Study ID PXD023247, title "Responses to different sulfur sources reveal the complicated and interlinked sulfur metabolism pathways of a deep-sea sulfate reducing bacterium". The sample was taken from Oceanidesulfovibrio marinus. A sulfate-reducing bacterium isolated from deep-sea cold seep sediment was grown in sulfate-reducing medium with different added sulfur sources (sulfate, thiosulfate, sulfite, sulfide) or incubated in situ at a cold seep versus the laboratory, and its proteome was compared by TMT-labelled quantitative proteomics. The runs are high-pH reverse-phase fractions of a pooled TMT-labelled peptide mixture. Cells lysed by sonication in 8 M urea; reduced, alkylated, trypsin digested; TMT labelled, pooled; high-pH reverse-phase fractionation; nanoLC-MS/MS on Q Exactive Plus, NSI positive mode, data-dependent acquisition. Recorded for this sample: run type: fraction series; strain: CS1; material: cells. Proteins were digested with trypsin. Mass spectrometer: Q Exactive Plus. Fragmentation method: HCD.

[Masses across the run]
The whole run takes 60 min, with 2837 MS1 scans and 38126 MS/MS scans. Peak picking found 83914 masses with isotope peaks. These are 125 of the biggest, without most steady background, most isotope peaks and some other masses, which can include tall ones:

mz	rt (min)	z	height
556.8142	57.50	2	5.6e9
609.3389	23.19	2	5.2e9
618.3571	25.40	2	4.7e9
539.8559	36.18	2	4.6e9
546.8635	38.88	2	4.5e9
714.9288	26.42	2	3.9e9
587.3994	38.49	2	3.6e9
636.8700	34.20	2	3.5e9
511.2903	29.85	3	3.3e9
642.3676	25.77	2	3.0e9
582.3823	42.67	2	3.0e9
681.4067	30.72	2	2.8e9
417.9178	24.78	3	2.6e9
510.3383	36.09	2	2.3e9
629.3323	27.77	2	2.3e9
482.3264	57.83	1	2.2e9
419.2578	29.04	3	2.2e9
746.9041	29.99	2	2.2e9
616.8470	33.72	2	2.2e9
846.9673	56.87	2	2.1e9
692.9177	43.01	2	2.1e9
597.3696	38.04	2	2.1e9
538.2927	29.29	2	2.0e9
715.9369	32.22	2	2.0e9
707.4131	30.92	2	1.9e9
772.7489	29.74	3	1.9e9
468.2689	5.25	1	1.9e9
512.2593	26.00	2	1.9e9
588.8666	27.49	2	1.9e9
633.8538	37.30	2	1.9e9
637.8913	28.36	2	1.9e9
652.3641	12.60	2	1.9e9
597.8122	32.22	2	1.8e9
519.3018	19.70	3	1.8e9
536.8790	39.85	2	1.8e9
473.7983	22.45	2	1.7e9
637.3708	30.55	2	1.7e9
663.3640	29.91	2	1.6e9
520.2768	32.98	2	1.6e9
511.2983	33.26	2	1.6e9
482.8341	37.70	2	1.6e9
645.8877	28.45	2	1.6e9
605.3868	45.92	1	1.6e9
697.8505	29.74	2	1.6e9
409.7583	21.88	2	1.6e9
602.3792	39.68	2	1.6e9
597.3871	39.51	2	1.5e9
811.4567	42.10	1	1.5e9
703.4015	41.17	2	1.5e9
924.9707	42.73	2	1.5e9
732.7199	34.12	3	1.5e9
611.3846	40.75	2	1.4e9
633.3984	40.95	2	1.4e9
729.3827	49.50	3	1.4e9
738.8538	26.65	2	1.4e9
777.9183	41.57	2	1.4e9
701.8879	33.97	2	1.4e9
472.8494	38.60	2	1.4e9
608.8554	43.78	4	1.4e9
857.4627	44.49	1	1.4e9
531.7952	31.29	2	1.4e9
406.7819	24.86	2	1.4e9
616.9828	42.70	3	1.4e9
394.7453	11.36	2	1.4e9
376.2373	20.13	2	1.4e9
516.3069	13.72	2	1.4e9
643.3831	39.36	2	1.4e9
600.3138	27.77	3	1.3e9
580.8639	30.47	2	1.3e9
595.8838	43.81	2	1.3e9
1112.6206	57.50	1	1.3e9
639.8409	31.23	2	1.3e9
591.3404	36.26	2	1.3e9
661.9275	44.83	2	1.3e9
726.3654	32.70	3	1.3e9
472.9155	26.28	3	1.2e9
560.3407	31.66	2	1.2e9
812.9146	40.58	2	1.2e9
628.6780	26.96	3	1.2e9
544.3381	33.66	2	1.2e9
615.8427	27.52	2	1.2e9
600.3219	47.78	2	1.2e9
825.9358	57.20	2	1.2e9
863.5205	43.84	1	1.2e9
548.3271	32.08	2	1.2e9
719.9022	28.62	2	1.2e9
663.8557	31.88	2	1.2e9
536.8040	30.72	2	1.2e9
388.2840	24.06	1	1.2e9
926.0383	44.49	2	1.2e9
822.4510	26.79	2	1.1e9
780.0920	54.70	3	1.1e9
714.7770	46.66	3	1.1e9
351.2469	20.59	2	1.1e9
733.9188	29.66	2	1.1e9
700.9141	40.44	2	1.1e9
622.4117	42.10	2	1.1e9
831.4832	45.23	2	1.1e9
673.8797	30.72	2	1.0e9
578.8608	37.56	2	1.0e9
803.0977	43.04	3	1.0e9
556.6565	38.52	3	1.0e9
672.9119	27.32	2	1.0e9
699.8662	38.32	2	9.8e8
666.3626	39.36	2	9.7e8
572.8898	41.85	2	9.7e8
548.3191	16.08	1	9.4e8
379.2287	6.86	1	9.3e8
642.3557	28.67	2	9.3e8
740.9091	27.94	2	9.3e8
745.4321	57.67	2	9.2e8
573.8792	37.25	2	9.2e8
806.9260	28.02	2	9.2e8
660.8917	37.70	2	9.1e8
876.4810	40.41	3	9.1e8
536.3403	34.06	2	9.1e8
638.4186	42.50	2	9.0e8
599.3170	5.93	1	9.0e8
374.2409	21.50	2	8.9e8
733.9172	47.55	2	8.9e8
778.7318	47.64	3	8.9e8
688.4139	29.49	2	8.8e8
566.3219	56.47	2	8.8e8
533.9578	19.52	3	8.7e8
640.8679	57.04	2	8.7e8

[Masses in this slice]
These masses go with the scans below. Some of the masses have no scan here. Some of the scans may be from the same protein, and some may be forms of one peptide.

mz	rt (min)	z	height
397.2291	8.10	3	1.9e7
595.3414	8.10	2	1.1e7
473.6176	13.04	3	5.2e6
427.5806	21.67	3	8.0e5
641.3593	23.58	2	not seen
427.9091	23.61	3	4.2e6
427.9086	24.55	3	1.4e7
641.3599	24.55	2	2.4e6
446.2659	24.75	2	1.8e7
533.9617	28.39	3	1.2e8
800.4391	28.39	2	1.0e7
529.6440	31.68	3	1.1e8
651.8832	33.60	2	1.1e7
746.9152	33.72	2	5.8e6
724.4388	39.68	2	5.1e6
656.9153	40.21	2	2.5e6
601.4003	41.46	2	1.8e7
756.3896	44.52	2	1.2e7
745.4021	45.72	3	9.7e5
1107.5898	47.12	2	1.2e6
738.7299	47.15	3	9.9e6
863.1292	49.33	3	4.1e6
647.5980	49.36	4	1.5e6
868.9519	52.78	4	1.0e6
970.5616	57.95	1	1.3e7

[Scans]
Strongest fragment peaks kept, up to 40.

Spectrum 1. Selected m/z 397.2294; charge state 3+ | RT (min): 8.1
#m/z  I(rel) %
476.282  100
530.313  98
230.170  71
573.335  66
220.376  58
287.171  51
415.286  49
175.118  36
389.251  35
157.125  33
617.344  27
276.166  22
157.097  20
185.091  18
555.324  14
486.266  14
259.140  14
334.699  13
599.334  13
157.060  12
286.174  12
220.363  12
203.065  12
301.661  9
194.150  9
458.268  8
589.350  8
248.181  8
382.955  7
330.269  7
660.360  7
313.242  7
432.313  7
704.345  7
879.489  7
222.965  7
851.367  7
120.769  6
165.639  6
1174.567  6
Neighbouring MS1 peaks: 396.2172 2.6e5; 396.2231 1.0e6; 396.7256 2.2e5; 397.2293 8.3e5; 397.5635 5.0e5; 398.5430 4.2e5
Marked peaks: 175.118: y1 | 276.166: y2 | 389.251: y3 | 476.282: y4 | 573.335: y5 | 287.171: y5 2+ | 660.360: y6 | 415.286: b2 | 530.313: b3 | 617.344: b4 | 259.140: y2-NH3 | 458.268: y4-H2O | 555.324: y5-H2O | 599.334: b4-H2O | 330.269: a1 | 589.350: a4 | 157.097: internal SP-CO | 185.091: internal SP | 203.065: internal DS | 230.170: whole tag
Leading candidate: K(+229.16)GDSPSITR (confidence 0.98)
Source protein: ATP-dependent Clp protease ATP-binding subunit ClpX (clpX, A0A6P1ZF81)

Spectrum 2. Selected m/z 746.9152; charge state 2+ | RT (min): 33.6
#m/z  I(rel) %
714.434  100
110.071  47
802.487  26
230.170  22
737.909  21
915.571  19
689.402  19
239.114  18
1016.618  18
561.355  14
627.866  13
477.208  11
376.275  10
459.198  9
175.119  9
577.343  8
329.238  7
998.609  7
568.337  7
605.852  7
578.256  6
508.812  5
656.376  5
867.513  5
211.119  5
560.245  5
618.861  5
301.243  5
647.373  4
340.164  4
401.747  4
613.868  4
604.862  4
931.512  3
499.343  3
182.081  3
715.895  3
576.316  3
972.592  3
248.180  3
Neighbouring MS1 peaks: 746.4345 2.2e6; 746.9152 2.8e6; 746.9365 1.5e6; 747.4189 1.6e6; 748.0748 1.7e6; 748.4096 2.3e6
Marked peaks: 182.081: y1 | 477.208: y4 | 578.256: y5 | 576.316: b4 | 689.402: b5 | 802.487: b6 | 915.571: b7 | 1016.618: b8 | 577.343: b9 2+ | 627.866: b10 2+ | 656.376: b11 2+ | 459.198: y4-H2O | 560.245: y5-H2O | 998.609: b8-H2O | 568.337: b9-H2O 2+ | 618.861: b10-H2O 2+ | 647.373: b11-H2O 2+ | 737.909: precursor-H2O 2+ | 211.119: internal TH-CO | 239.114: internal TH | 110.071: imm(H) | 230.170: whole tag
Leading candidate: (+229.16)-TTSGLIITHTGY (confidence 0.99)
Source protein: ABC transporter ATP-binding protein (DQK91_11760, A0A6P1ZJG6)

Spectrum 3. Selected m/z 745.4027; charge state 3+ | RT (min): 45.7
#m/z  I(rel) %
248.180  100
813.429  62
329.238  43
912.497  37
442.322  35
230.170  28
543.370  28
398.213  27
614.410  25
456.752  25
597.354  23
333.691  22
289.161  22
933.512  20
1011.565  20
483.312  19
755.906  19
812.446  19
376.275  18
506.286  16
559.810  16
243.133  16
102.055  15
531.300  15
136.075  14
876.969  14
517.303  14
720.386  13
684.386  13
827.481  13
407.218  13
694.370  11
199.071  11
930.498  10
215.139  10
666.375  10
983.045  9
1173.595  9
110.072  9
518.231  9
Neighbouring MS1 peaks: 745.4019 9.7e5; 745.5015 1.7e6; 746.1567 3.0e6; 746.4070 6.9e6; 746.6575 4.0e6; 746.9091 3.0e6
Marked peaks: 289.161: y3 | 518.231: y6 | 930.498: y10 | 1173.595: y12 | 827.481: b7 | 531.300: b9 2+ | 559.810: b10 2+ | 456.752: y10-H2O 2+ | 694.370: b12-H2O 2+ | 110.072: imm(H) | 230.170: whole tag
Leading candidate: (+229.16)-DVGLVGGPHGWTVLVGGN(+0.98)GGR (confidence 0.65)
Source protein: Nitrite/sulphite reductase 4Fe-4S domain-containing protein (DQK91_21860, A0A6P1ZAF3), if the peptide is right

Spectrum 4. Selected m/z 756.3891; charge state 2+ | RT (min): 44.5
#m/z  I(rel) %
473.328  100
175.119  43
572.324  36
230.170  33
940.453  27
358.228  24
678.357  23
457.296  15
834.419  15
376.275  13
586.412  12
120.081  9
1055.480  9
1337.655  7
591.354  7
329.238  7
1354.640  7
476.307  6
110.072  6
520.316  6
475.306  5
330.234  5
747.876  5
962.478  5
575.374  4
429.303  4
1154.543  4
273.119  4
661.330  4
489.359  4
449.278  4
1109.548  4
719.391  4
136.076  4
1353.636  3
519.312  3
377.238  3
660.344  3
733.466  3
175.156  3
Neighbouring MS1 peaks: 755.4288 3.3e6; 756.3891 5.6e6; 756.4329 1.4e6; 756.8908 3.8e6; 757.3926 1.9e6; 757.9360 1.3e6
Marked peaks: 175.119: y1 | 678.357: y5 | 940.453: y7 | 1055.480: y8 | 1154.543: y9 | 358.228: b1 | 457.296: b2 | 572.324: b3 | 719.391: b4 | 834.419: b5 | 962.478: b6 | 1109.548: b7 | 1337.655: b9 | 273.119: y2-NH3 | 660.344: y5-H2O | 661.330: y5-NH3 | 330.234: a1 | 429.303: a2 | 747.876: precursor-NH3 2+ | 120.081: imm(F) | 230.170: whole tag
Leading candidate: (+229.16)-QVN(+0.98)FDQFLDR (confidence 0.99)
Source protein: ABC transporter ATP-binding protein (DQK91_11760, A0A6P1ZJG6)

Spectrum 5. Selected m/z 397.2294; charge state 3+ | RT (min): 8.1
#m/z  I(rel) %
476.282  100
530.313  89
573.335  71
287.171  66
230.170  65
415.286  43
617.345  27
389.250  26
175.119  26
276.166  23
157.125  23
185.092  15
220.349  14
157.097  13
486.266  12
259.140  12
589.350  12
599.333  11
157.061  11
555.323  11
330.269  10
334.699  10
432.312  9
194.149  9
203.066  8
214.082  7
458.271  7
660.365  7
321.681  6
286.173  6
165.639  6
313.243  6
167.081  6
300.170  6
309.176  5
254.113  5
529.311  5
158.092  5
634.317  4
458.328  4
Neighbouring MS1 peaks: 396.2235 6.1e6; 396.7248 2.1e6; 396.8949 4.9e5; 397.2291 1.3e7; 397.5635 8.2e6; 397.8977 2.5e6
The same precursor as scan 1 and at about the same time. Recurring here: scan 1's b4, y1, y2, y3, y4, y5, y5 2+ and y6.
Marked peaks: 175.119: y1 | 276.166: y2 | 389.250: y3 | 476.282: y4 | 573.335: y5 | 287.171: y5 2+ | 660.365: y6 | 415.286: b2 | 530.313: b3 | 617.345: b4 | 309.176: b4 2+ | 158.092: y1-NH3 | 259.140: y2-NH3 | 458.271: y4-H2O | 555.323: y5-H2O | 321.681: y6-H2O 2+ | 599.333: b4-H2O | 300.170: b4-H2O 2+ | 330.269: a1 | 589.350: a4 | 157.097: internal SP-CO | 167.081: internal SP-H2O | 185.092: internal SP | 203.066: internal DS | 230.170: whole tag
Leading candidate: K(+229.16)GDSPSITR (confidence 0.98)
Source protein: ATP-dependent Clp protease ATP-binding subunit ClpX (clpX, A0A6P1ZF81)

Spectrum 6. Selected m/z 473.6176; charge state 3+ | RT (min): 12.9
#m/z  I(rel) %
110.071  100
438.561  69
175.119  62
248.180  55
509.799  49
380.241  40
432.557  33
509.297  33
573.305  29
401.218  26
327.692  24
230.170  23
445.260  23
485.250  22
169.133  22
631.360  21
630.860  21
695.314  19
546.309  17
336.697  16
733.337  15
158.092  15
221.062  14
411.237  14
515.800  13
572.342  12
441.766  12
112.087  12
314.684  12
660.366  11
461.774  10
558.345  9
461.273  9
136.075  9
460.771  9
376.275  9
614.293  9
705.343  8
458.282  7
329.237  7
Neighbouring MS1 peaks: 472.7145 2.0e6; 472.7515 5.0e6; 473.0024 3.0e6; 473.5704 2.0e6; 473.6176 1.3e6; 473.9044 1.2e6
Marked peaks: 175.119: y1 | 660.366: y6 | 380.241: b3 2+ | 515.800: b6 2+ | 572.342: b7 2+ | 158.092: y1-NH3 | 112.087: imm(R-NH3) | 230.170: whole tag
Leading candidate: (+229.16)-K(+229.16)GDSPSITR (confidence 0.65)
Source protein: ATP-dependent Clp protease ATP-binding subunit ClpX (clpX, A0A6P1ZF81), if the peptide is right

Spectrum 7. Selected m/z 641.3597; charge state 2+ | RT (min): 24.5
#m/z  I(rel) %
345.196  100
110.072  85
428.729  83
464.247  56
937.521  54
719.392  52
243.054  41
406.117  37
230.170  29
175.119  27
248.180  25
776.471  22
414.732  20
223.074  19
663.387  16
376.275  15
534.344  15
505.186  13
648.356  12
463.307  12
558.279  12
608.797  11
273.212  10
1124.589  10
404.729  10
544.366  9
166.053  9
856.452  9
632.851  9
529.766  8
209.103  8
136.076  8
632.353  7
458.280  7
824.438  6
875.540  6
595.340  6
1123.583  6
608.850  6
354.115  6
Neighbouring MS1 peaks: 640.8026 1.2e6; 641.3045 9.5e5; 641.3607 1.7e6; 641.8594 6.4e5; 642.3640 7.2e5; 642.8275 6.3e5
Marked peaks: 175.119: y1 | 824.438: y7 | 937.521: y8 | 345.196: b1 | 458.280: b2 | 595.340: b3 | 404.729: b5 2+ | 632.353: precursor-H2O 2+ | 632.851: precursor-NH3 2+ | 110.072: imm(H) | 230.170: whole tag
Leading candidate: (+229.16)-N(+0.98)LHVNIGER (confidence 0.99)
Source protein: ABC transporter ATP-binding protein (DQK91_11760, A0A6P1ZJG6)

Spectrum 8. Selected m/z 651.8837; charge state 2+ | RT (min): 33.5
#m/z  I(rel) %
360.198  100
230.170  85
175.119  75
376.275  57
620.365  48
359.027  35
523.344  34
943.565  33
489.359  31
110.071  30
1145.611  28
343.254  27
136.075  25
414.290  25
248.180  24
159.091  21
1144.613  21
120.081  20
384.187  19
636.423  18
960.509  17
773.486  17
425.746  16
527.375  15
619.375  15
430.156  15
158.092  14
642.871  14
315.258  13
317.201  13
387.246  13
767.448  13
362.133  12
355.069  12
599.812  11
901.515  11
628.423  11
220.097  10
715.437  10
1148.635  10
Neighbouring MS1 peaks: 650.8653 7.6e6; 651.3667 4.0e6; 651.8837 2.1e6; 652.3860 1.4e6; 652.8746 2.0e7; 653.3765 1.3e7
Marked peaks: 175.119: y1 | 360.198: y4 | 960.509: y10 | 343.254: b1 | 414.290: b2 | 527.375: b3 | 628.423: b4 | 943.565: b7 | 158.092: y1-NH3 | 315.258: a1 | 642.871: precursor-H2O 2+ | 230.170: whole tag
Leading candidate: (+229.16)-LALTVTDGAGR (confidence 0.99)
Source protein: histidine kinase (DQK91_09425, A0A6P1ZGL3)

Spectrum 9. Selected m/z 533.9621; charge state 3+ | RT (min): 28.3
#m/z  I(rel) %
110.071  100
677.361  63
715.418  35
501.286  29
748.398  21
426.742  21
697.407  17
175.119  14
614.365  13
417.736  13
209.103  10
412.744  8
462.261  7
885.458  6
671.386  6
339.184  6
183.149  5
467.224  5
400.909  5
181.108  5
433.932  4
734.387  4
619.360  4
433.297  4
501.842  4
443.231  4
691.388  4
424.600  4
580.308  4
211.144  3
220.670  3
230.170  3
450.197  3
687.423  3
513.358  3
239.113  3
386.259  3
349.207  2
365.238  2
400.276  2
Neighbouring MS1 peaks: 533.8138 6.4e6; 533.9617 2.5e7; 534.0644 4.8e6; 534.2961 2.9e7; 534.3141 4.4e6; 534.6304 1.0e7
Marked peaks: 175.119: y1 | 467.224: y3 | 580.308: y4 | 677.361: y5 | 339.184: y5 2+ | 748.398: y6 | 885.458: y7 | 443.231: y7 2+ | 386.259: b2 | 501.286: b3 | 614.365: b4 | 715.418: b5 | 426.742: b6 2+ | 462.261: b7 2+ | 450.197: y3-NH3 | 697.407: b5-H2O | 417.736: b6-H2O 2+ | 687.423: a5 | 181.108: internal HA-CO | 183.149: internal PI-CO | 209.103: internal HA | 211.144: internal PI | 239.113: internal TH | 110.071: imm(H) | 230.170: whole tag
Leading candidate: (+229.16)-GVDITHAPIYER (confidence 0.99)
Source protein: ABC transporter ATP-binding protein (DQK91_11760, A0A6P1ZJG6)

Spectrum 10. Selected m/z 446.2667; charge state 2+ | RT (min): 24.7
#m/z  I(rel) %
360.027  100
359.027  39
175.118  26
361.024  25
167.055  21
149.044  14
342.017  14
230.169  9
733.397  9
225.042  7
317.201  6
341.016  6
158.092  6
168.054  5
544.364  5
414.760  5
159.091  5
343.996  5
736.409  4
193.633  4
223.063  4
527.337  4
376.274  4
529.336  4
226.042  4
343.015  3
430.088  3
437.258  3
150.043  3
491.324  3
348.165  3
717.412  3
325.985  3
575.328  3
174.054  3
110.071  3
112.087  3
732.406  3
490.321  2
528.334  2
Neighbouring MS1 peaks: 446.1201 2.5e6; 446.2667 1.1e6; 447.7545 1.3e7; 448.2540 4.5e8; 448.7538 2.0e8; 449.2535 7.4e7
Marked peaks: no ion series assigned
Leading candidate: no reliable match

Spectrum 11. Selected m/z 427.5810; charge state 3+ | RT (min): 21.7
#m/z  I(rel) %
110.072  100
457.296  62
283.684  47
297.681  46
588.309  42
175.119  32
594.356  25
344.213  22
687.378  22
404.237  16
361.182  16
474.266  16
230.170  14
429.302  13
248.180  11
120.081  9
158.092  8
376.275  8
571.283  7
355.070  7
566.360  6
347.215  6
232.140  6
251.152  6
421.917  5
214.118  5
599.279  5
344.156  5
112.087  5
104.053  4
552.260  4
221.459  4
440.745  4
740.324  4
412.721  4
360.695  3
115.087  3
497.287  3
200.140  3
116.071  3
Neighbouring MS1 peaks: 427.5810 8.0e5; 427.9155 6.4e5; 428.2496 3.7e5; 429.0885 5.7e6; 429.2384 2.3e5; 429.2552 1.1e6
Relative to scan 7, this peptide measures about 0.98 Da lighter. Shared peaks include that scan's y1. Moved by the same mass, divided by the ion's charge: scan 7's b1 to 344.213, b2 to 457.296, b3 to 594.356, b5 2+ to 404.237.
Marked peaks: 175.119: y1 | 361.182: y3 | 474.266: y4 | 588.309: y5 | 687.378: y6 | 412.721: y7 2+ | 344.213: b1 | 457.296: b2 | 594.356: b3 | 297.681: b3 2+ | 347.215: b4 2+ | 404.237: b5 2+ | 158.092: y1-NH3 | 344.156: y3-NH3 | 571.283: y5-NH3 | 429.302: a2 | 566.360: a3 | 214.118: internal VN | 251.152: internal LH | 110.072: imm(H) | 112.087: imm(R-NH3) | 230.170: whole tag
Leading candidate: (+229.16)-NLHVNIGER (confidence 0.99)
Source protein: ABC transporter ATP-binding protein (DQK91_11760, A0A6P1ZJG6)

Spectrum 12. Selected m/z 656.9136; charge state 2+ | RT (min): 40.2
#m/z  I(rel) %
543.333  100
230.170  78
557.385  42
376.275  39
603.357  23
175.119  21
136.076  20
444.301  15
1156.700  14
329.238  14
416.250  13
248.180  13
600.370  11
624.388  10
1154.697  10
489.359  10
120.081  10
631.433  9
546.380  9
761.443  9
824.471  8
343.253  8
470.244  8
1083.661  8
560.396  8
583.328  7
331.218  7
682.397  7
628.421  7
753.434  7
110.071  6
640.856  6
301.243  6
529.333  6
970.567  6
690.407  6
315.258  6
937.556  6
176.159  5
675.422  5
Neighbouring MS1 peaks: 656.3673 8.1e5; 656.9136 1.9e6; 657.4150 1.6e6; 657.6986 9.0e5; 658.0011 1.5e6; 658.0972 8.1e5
Marked peaks: 175.119: y1 | 970.567: y9 | 343.253: b1 | 315.258: a1 | 230.170: whole tag
Leading candidate: (+229.16)-INAGEVIVIR (confidence 0.60)
Source protein: Dihydroxy-acid dehydratase (ilvD, A0A6P1ZLW7), if the peptide is right

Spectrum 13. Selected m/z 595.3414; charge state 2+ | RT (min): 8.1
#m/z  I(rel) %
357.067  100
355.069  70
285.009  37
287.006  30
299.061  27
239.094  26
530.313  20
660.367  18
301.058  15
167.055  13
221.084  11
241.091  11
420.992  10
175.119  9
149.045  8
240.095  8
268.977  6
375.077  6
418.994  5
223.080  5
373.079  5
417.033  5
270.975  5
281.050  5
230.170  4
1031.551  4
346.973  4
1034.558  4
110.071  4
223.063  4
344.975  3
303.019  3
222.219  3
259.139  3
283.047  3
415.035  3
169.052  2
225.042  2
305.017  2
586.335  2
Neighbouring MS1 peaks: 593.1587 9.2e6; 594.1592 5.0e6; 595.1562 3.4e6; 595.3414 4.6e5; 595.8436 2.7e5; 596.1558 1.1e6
Marked peaks: 175.119: y1 | 660.367: y6 | 530.313: b3 | 259.139: y2-NH3 | 586.335: precursor-H2O 2+ | 230.170: whole tag
Leading candidate: K(+229.16)GDSPSITR (confidence 0.25) or (+229.16)-KGDSPSITR (confidence 0.05)
Source protein: ATP-dependent Clp protease ATP-binding subunit ClpX (clpX, A0A6P1ZF81), if the peptide is right

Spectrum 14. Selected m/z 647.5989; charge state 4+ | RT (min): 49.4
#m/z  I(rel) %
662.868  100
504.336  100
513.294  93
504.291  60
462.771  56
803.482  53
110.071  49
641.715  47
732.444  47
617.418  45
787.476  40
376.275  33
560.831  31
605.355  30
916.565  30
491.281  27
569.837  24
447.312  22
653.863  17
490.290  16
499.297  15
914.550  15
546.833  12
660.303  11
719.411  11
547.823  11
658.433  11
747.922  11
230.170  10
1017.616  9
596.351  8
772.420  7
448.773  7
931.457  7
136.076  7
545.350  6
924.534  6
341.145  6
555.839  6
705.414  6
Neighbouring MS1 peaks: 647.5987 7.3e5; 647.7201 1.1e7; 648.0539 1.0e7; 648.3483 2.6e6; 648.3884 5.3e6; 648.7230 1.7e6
Marked peaks: 376.275: y1 | 914.550: y6 | 772.420: y11 2+ | 660.303: b4 | 931.457: b7 | 448.773: y6-H2O 2+ | 110.071: imm(H) | 136.076: imm(Y) | 230.170: whole tag
Leading candidate: (+229.16)-AEDDLSAIYSEIHPVDLNK(+229.16) (confidence 0.90)
Source protein: ATP-dependent Clp protease ATP-binding subunit ClpX (clpX, A0A6P1ZF81)
Looks chimeric with: (+229.16)-TTLLEHTLADLGAK(+229.16), charge 3, m/z 647.72; its peaks: 447.312: y2 | 504.336: y3 | 545.350: b3 | 617.418: y4 | 658.433: b4 | 732.444: y5 | 787.476: b5 | 803.482: y6 | 916.565: y7 | 924.534: b6 | 1017.616: y8

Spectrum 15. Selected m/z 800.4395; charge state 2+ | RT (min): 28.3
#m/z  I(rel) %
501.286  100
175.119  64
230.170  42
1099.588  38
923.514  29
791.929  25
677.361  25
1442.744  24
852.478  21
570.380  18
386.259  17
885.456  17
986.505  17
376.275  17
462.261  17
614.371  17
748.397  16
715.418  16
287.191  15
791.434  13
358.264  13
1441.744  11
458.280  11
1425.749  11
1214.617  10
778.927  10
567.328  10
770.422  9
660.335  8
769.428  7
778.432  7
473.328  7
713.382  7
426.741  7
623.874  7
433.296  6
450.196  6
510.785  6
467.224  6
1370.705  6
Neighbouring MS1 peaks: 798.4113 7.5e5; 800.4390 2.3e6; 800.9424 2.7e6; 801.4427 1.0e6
The same neutral mass as scan 9, at another charge and at about the same time. Shared peaks include that scan's b5, b6 2+, b7 2+, y1, y3, y5, y6 and y7.
Marked peaks: 175.119: y1 | 467.224: y3 | 677.361: y5 | 748.397: y6 | 885.456: y7 | 986.505: y8 | 1099.588: y9 | 1214.617: y10 | 287.191: b1 | 386.259: b2 | 501.286: b3 | 614.371: b4 | 715.418: b5 | 852.478: b6 | 426.741: b6 2+ | 923.514: b7 | 462.261: b7 2+ | 510.785: b8 2+ | 567.328: b9 2+ | 1425.749: b11 | 713.382: b11 2+ | 450.196: y3-NH3 | 660.335: y5-NH3 | 358.264: a2 | 791.434: precursor-H2O 2+ | 791.929: precursor-NH3 2+ | 230.170: whole tag
Leading candidate: (+229.16)-GVDITHAPIYER (confidence 0.99)
Source protein: ABC transporter ATP-binding protein (DQK91_11760, A0A6P1ZJG6)

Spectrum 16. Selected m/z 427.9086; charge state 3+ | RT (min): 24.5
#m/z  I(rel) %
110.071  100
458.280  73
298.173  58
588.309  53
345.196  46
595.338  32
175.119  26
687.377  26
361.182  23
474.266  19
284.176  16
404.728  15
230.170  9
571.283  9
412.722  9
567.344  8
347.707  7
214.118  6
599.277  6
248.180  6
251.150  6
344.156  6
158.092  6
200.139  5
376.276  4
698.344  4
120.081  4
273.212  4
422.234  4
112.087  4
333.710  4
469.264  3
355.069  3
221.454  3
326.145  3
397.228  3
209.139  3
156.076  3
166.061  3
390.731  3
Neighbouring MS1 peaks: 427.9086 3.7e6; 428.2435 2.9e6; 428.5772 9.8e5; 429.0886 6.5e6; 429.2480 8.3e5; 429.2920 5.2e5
The same neutral mass as scan 7, in a different charge state and at about the same time. Shared peaks include scan 7's b1, b2, b3, b5 2+ and y1.
Marked peaks: 175.119: y1 | 361.182: y3 | 474.266: y4 | 588.309: y5 | 687.377: y6 | 412.722: y7 2+ | 469.264: y8 2+ | 345.196: b1 | 458.280: b2 | 595.338: b3 | 298.173: b3 2+ | 347.707: b4 2+ | 404.728: b5 2+ | 158.092: y1-NH3 | 344.156: y3-NH3 | 571.283: y5-NH3 | 567.344: a3 | 422.234: precursor-NH3 3+ | 214.118: internal VN | 251.150: internal LH | 110.071: imm(H) | 112.087: imm(R-NH3) | 230.170: whole tag
Leading candidate: (+229.16)-N(+0.98)LHVNIGER (confidence 0.99)
Source protein: ABC transporter ATP-binding protein (DQK91_11760, A0A6P1ZJG6)

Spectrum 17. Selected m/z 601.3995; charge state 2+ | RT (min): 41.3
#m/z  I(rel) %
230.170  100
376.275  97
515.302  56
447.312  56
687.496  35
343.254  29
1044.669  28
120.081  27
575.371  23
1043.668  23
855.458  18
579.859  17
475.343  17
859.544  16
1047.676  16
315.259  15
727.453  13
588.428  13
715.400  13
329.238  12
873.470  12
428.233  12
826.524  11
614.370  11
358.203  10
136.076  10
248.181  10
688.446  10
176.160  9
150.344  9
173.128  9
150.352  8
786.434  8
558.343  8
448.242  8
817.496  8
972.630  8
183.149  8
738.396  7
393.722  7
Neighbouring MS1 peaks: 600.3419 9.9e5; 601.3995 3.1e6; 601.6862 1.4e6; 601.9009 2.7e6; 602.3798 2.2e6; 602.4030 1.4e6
Marked peaks: 376.275: y1 | 475.343: y2 | 588.428: y3 | 687.496: y4 | 859.544: y6 | 343.254: b1 | 515.302: b3 | 614.370: b4 | 727.453: b5 | 826.524: b6 | 315.259: a1 | 230.170: whole tag
Leading candidate: (+229.16)-LGDVLVK(+229.16) (confidence 0.99)
Source protein: Nitrite/sulphite reductase 4Fe-4S domain-containing protein (DQK91_21860, A0A6P1ZAF3)

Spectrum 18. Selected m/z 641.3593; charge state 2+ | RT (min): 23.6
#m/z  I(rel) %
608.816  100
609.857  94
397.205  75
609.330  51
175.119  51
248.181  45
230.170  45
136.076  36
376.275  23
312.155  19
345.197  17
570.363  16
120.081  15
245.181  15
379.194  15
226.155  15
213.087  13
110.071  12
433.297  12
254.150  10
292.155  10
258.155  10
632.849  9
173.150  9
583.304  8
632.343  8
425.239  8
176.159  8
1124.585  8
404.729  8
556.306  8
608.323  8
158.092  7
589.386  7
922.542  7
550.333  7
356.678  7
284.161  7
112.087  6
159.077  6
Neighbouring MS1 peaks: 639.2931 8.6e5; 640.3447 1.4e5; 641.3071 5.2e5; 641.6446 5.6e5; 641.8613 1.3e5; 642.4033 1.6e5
Marked peaks: 175.119: y1 | 345.197: b1 | 404.729: b5 2+ | 158.092: y1-NH3 | 632.343: precursor-H2O 2+ | 632.849: precursor-NH3 2+ | 110.071: imm(H) | 112.087: imm(R-NH3) | 230.170: whole tag
Leading candidate: (+229.16)-N(+0.98)LHVNIGER (confidence 0.30)
Source protein: ABC transporter ATP-binding protein (DQK91_11760, A0A6P1ZJG6), if the peptide is right

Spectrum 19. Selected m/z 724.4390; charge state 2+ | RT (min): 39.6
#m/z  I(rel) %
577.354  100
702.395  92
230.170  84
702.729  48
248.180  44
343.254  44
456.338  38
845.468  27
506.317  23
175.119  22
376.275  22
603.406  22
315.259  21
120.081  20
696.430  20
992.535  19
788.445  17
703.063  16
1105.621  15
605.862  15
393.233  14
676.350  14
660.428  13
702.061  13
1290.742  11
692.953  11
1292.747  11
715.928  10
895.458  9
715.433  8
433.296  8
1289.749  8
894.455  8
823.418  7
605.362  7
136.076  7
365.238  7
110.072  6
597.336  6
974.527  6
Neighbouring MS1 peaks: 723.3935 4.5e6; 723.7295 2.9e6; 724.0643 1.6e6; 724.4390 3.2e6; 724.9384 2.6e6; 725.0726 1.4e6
Marked peaks: 376.275: y1 | 433.296: y2 | 577.354: y4 | 788.445: y6 | 845.468: y7 | 992.535: y8 | 1105.621: y9 | 343.254: b1 | 456.338: b2 | 603.406: b3 | 660.428: b4 | 974.527: y8-H2O | 315.259: a1 | 715.433: precursor-H2O 2+ | 715.928: precursor-NH3 2+ | 120.081: imm(F) | 230.170: whole tag
Leading candidate: (+229.16)-LIFGPNGSGK(+229.16) (confidence 0.70) or (+229.16)-ILFGPNGSGK(+229.16) (confidence 0.30)
Source protein: ABC transporter ATP-binding protein (DQK91_11760, A0A6P1ZJG6)

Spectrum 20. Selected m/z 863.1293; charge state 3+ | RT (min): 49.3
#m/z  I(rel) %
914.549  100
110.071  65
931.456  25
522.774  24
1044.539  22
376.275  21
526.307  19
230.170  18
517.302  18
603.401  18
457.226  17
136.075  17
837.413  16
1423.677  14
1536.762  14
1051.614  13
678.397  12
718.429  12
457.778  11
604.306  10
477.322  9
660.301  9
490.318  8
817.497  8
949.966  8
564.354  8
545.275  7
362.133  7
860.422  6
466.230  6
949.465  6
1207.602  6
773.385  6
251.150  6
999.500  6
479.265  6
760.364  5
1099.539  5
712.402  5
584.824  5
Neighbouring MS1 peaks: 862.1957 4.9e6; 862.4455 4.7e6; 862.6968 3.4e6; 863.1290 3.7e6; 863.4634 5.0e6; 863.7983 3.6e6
The same neutral mass as scan 14, in a different charge state and at about the same time. Recurring here: scan 14's b4, b7, y1 and y6.
Marked peaks: 376.275: y1 | 490.318: y2 | 603.401: y3 | 718.429: y4 | 817.497: y5 | 914.549: y6 | 457.778: y6 2+ | 1051.614: y7 | 526.307: y7 2+ | 545.275: b3 | 660.301: b4 | 773.385: b5 | 860.422: b6 | 931.456: b7 | 1044.539: b8 | 1207.602: b9 | 1423.677: b11 | 1536.762: b12 | 837.413: b13 2+ | 517.302: y7-H2O 2+ | 251.150: internal IH | 110.071: imm(H) | 136.075: imm(Y) | 230.170: whole tag
Leading candidate: (+229.16)-AEDDLSAIYSEIHPVDLNK(+229.16) (confidence 0.99)
Source protein: ATP-dependent Clp protease ATP-binding subunit ClpX (clpX, A0A6P1ZF81)

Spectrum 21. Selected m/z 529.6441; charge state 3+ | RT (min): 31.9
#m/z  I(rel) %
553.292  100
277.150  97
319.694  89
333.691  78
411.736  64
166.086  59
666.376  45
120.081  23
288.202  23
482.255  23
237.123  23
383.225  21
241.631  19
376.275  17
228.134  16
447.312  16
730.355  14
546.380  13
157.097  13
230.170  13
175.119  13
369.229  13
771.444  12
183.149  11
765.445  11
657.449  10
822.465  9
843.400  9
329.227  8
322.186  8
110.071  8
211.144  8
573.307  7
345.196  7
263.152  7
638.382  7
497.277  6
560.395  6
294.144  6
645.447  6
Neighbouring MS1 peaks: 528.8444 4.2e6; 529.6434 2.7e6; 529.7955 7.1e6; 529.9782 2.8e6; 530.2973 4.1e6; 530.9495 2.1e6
Marked peaks: 376.275: y1 | 447.312: y2 | 560.395: y3 | 657.449: y4 | 329.227: y4 2+ | 730.355: b6 | 230.170: whole tag
Leading candidate: (+229.16)-GAGEGELSPLAK(+229.16) (confidence 0.90)
Source protein: histidine kinase (DQK91_09425, A0A6P1ZGL3)

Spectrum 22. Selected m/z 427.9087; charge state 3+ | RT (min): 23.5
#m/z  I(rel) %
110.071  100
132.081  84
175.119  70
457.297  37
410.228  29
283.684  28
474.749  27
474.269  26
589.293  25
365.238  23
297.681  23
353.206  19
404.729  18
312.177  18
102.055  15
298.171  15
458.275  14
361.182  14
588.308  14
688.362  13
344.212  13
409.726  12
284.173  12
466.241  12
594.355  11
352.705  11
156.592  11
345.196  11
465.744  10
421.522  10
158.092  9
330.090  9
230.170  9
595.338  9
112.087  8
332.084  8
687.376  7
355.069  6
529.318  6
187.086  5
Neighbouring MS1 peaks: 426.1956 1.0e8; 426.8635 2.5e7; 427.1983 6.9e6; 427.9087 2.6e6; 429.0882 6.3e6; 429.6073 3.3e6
Same precursor as scan 16. A modification may sit on another residue here, which would move the fragments between the two sites. Recurring here: scan 16's b5 2+, y1, y3 and y4.
Marked peaks: 175.119: y1 | 361.182: y3 | 474.269: y4 | 589.293: y5 | 688.362: y6 | 344.212: b1 | 457.297: b2 | 594.355: b3 | 297.681: b3 2+ | 404.729: b5 2+ | 158.092: y1-NH3 | 102.055: imm(E) | 110.071: imm(H) | 112.087: imm(R-NH3) | 230.170: whole tag
Leading candidate: (+229.16)-NLHVN(+0.98)IGER (confidence 0.95)
Source protein: ABC transporter ATP-binding protein (DQK91_11760, A0A6P1ZJG6)

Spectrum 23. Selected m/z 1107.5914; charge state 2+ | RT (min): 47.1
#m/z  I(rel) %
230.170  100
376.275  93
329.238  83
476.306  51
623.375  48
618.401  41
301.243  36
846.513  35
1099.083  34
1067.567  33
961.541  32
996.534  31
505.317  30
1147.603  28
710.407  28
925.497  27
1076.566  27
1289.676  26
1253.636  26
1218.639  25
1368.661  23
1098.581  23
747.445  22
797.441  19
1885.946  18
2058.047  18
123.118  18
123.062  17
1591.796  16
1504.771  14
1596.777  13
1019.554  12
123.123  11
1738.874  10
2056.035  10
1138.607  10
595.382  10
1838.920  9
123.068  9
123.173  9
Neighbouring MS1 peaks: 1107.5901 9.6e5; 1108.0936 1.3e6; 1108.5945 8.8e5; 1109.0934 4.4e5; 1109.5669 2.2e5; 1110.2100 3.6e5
Marked peaks: 376.275: y1 | 505.317: y2 | 618.401: y3 | 747.445: y4 | 846.513: y5 | 961.541: y6 | 1076.566: y7 | 1147.603: y8 | 1218.639: y9 | 1289.676: y10 | 1504.771: y12 | 1591.796: y13 | 1738.874: y14 | 1885.946: y15 | 329.238: b1 | 476.306: b2 | 623.375: b3 | 710.407: b4 | 797.441: b5 | 925.497: b6 | 996.534: b7 | 1067.567: b8 | 1138.607: b9 | 1253.636: b10 | 1368.661: b11 | 1596.777: b13 | 301.243: a1 | 595.382: a3 | 1098.581: precursor-H2O 2+ | 1099.083: precursor-NH3 2+ | 230.170: whole tag
Leading candidate: (+229.16)-VFFSSQAAADDVELEK(+229.16) (confidence 0.99)
Source protein: ATP-dependent Clp protease ATP-binding subunit ClpX (clpX, A0A6P1ZF81)

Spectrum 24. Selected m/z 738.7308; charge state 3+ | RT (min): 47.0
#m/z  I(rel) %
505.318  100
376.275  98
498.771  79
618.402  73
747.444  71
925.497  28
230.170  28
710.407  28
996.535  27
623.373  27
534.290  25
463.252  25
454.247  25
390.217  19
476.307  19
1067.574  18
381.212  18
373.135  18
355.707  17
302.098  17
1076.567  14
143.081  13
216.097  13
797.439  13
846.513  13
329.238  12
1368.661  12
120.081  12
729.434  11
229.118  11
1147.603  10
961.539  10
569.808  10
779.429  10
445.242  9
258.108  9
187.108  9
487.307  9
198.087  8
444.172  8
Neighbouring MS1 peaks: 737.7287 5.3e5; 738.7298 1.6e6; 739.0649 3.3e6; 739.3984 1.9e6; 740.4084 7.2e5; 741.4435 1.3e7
Same neutral mass as scan 23, at another charge and at about the same time. Recurring here: scan 23's y1, y2, y3, y4, y5, y6, y7 and y8.
Marked peaks: 376.275: y1 | 505.318: y2 | 618.402: y3 | 747.444: y4 | 846.513: y5 | 961.539: y6 | 1076.567: y7 | 1147.603: y8 | 329.238: b1 | 476.307: b2 | 623.373: b3 | 710.407: b4 | 797.439: b5 | 925.497: b6 | 996.535: b7 | 1067.574: b8 | 1368.661: b11 | 487.307: y2-H2O | 729.434: y4-H2O | 779.429: b5-H2O | 143.081: internal AA | 198.087: internal SQ-H2O | 216.097: internal SQ | 229.118: internal VE | 258.108: internal AAD | 302.098: internal ADD | 373.135: internal AADD | 120.081: imm(F) | 230.170: whole tag
Leading candidate: (+229.16)-VFFSSQAAADDVELEK(+229.16) (confidence 0.99)
Source protein: ATP-dependent Clp protease ATP-binding subunit ClpX (clpX, A0A6P1ZF81)

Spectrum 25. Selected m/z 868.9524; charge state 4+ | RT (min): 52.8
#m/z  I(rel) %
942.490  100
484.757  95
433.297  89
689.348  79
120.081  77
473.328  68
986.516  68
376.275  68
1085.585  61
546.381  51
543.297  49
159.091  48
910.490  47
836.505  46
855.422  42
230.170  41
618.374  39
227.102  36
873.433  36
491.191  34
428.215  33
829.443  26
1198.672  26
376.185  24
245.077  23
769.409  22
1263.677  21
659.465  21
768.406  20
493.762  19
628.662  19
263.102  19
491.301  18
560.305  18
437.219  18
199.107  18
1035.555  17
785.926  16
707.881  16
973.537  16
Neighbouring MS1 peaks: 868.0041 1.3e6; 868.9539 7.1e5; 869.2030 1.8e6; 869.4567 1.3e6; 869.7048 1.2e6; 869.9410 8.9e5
Marked peaks: 376.275: y1 | 433.297: y2 | 546.381: y3 | 659.465: y4 | 707.881: y10 2+ | 785.926: y12 2+ | 829.443: y13 2+ | 942.490: y15 2+ | 628.662: y15 3+ | 560.305: b3 | 689.348: b4 | 873.433: b6 | 986.516: b7 | 1085.585: b8 | 1198.672: b9 | 910.490: y15-CH4SO 2+ | 855.422: b6-H2O | 199.107: internal EP-CO | 227.102: internal EP | 245.077: internal DE | 263.102: internal FD | 376.185: internal LFD | 120.081: imm(F) | 230.170: whole tag
Leading candidate: (+229.16)-MAQEPSLVLFDEPESGVDLENM(+15.99)HLIGK(+229.16) (confidence 0.99)
Source protein: ABC transporter ATP-binding protein (DQK91_11760, A0A6P1ZJG6)

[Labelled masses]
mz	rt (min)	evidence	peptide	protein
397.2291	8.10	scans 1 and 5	K(+229.16)GDSPSITR	clpX
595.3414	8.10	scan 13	K(+229.16)GDSPSITR (only a guess)	clpX, if the peptide is right
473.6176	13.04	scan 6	(+229.16)-K(+229.16)GDSPSITR (uncertain)	clpX, if the peptide is right
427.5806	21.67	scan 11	(+229.16)-NLHVNIGER	ABC transporter ATP-binding protein (A0A6P1ZJG6)
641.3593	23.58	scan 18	(+229.16)-N(+0.98)LHVNIGER (only a guess)	ABC transporter ATP-binding protein (A0A6P1ZJG6), if the peptide is right
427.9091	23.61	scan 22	(+229.16)-NLHVN(+0.98)IGER	ABC transporter ATP-binding protein (A0A6P1ZJG6)
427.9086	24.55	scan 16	(+229.16)-N(+0.98)LHVNIGER	ABC transporter ATP-binding protein (A0A6P1ZJG6)
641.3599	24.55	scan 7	(+229.16)-N(+0.98)LHVNIGER	ABC transporter ATP-binding protein (A0A6P1ZJG6)
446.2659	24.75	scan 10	not assigned	-
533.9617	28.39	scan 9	(+229.16)-GVDITHAPIYER	ABC transporter ATP-binding protein (A0A6P1ZJG6)
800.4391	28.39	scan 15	(+229.16)-GVDITHAPIYER	ABC transporter ATP-binding protein (A0A6P1ZJG6)
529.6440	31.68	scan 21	(+229.16)-GAGEGELSPLAK(+229.16)	histidine kinase (A0A6P1ZGL3)
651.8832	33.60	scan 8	(+229.16)-LALTVTDGAGR	histidine kinase (A0A6P1ZGL3)
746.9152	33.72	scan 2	(+229.16)-TTSGLIITHTGY	ABC transporter ATP-binding protein (A0A6P1ZJG6)
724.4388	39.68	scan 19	(+229.16)-LIFGPNGSGK(+229.16) (I or L uncertain)	ABC transporter ATP-binding protein (A0A6P1ZJG6)
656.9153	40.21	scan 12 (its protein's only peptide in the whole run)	(+229.16)-INAGEVIVIR (uncertain)	ilvD, if the peptide is right (rests on one peptide)
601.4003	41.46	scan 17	(+229.16)-LGDVLVK(+229.16)	Nitrite/sulphite reductase 4Fe-4S domain-containing protein (A0A6P1ZAF3)
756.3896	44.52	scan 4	(+229.16)-QVN(+0.98)FDQFLDR	ABC transporter ATP-binding protein (A0A6P1ZJG6)
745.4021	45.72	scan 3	(+229.16)-DVGLVGGPHGWTVLVGGN(+0.98)GGR (uncertain)	Nitrite/sulphite reductase 4Fe-4S domain-containing protein (A0A6P1ZAF3), if the peptide is right
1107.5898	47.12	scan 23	(+229.16)-VFFSSQAAADDVELEK(+229.16)	clpX
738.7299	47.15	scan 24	(+229.16)-VFFSSQAAADDVELEK(+229.16)	clpX
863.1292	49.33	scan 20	(+229.16)-AEDDLSAIYSEIHPVDLNK(+229.16)	clpX
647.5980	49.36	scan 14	(+229.16)-AEDDLSAIYSEIHPVDLNK(+229.16)	clpX
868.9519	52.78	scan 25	(+229.16)-MAQEPSLVLFDEPESGVDLENM(+15.99)HLIGK(+229.16)	ABC transporter ATP-binding protein (A0A6P1ZJG6)
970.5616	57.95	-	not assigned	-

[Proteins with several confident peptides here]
- Scans 1, 5, 14, 20, 23 and 24: 3 peptides of ATP-dependent Clp protease ATP-binding subunit ClpX (clpX, A0A6P1ZF81). These scans cover residues 95-110, 190-198 and 275-293 of its 421 residues. Scans 6 and 13 may belong here too.
- Scans 2, 4, 7, 9, 11, 15, 16, 19, 22 and 25: 6 peptides of ABC transporter ATP-binding protein (DQK91_11760, A0A6P1ZJG6). These scans cover residues 6-14, 31-40, 64-75, 116-125, 145-171 and 197-208 of its 252 residues. Scan 18 may belong here too.
- Scans 8 and 21: 2 peptides of histidine kinase (DQK91_09425, A0A6P1ZGL3). These scans cover residues 77-88 and 332-342 of its 652 residues.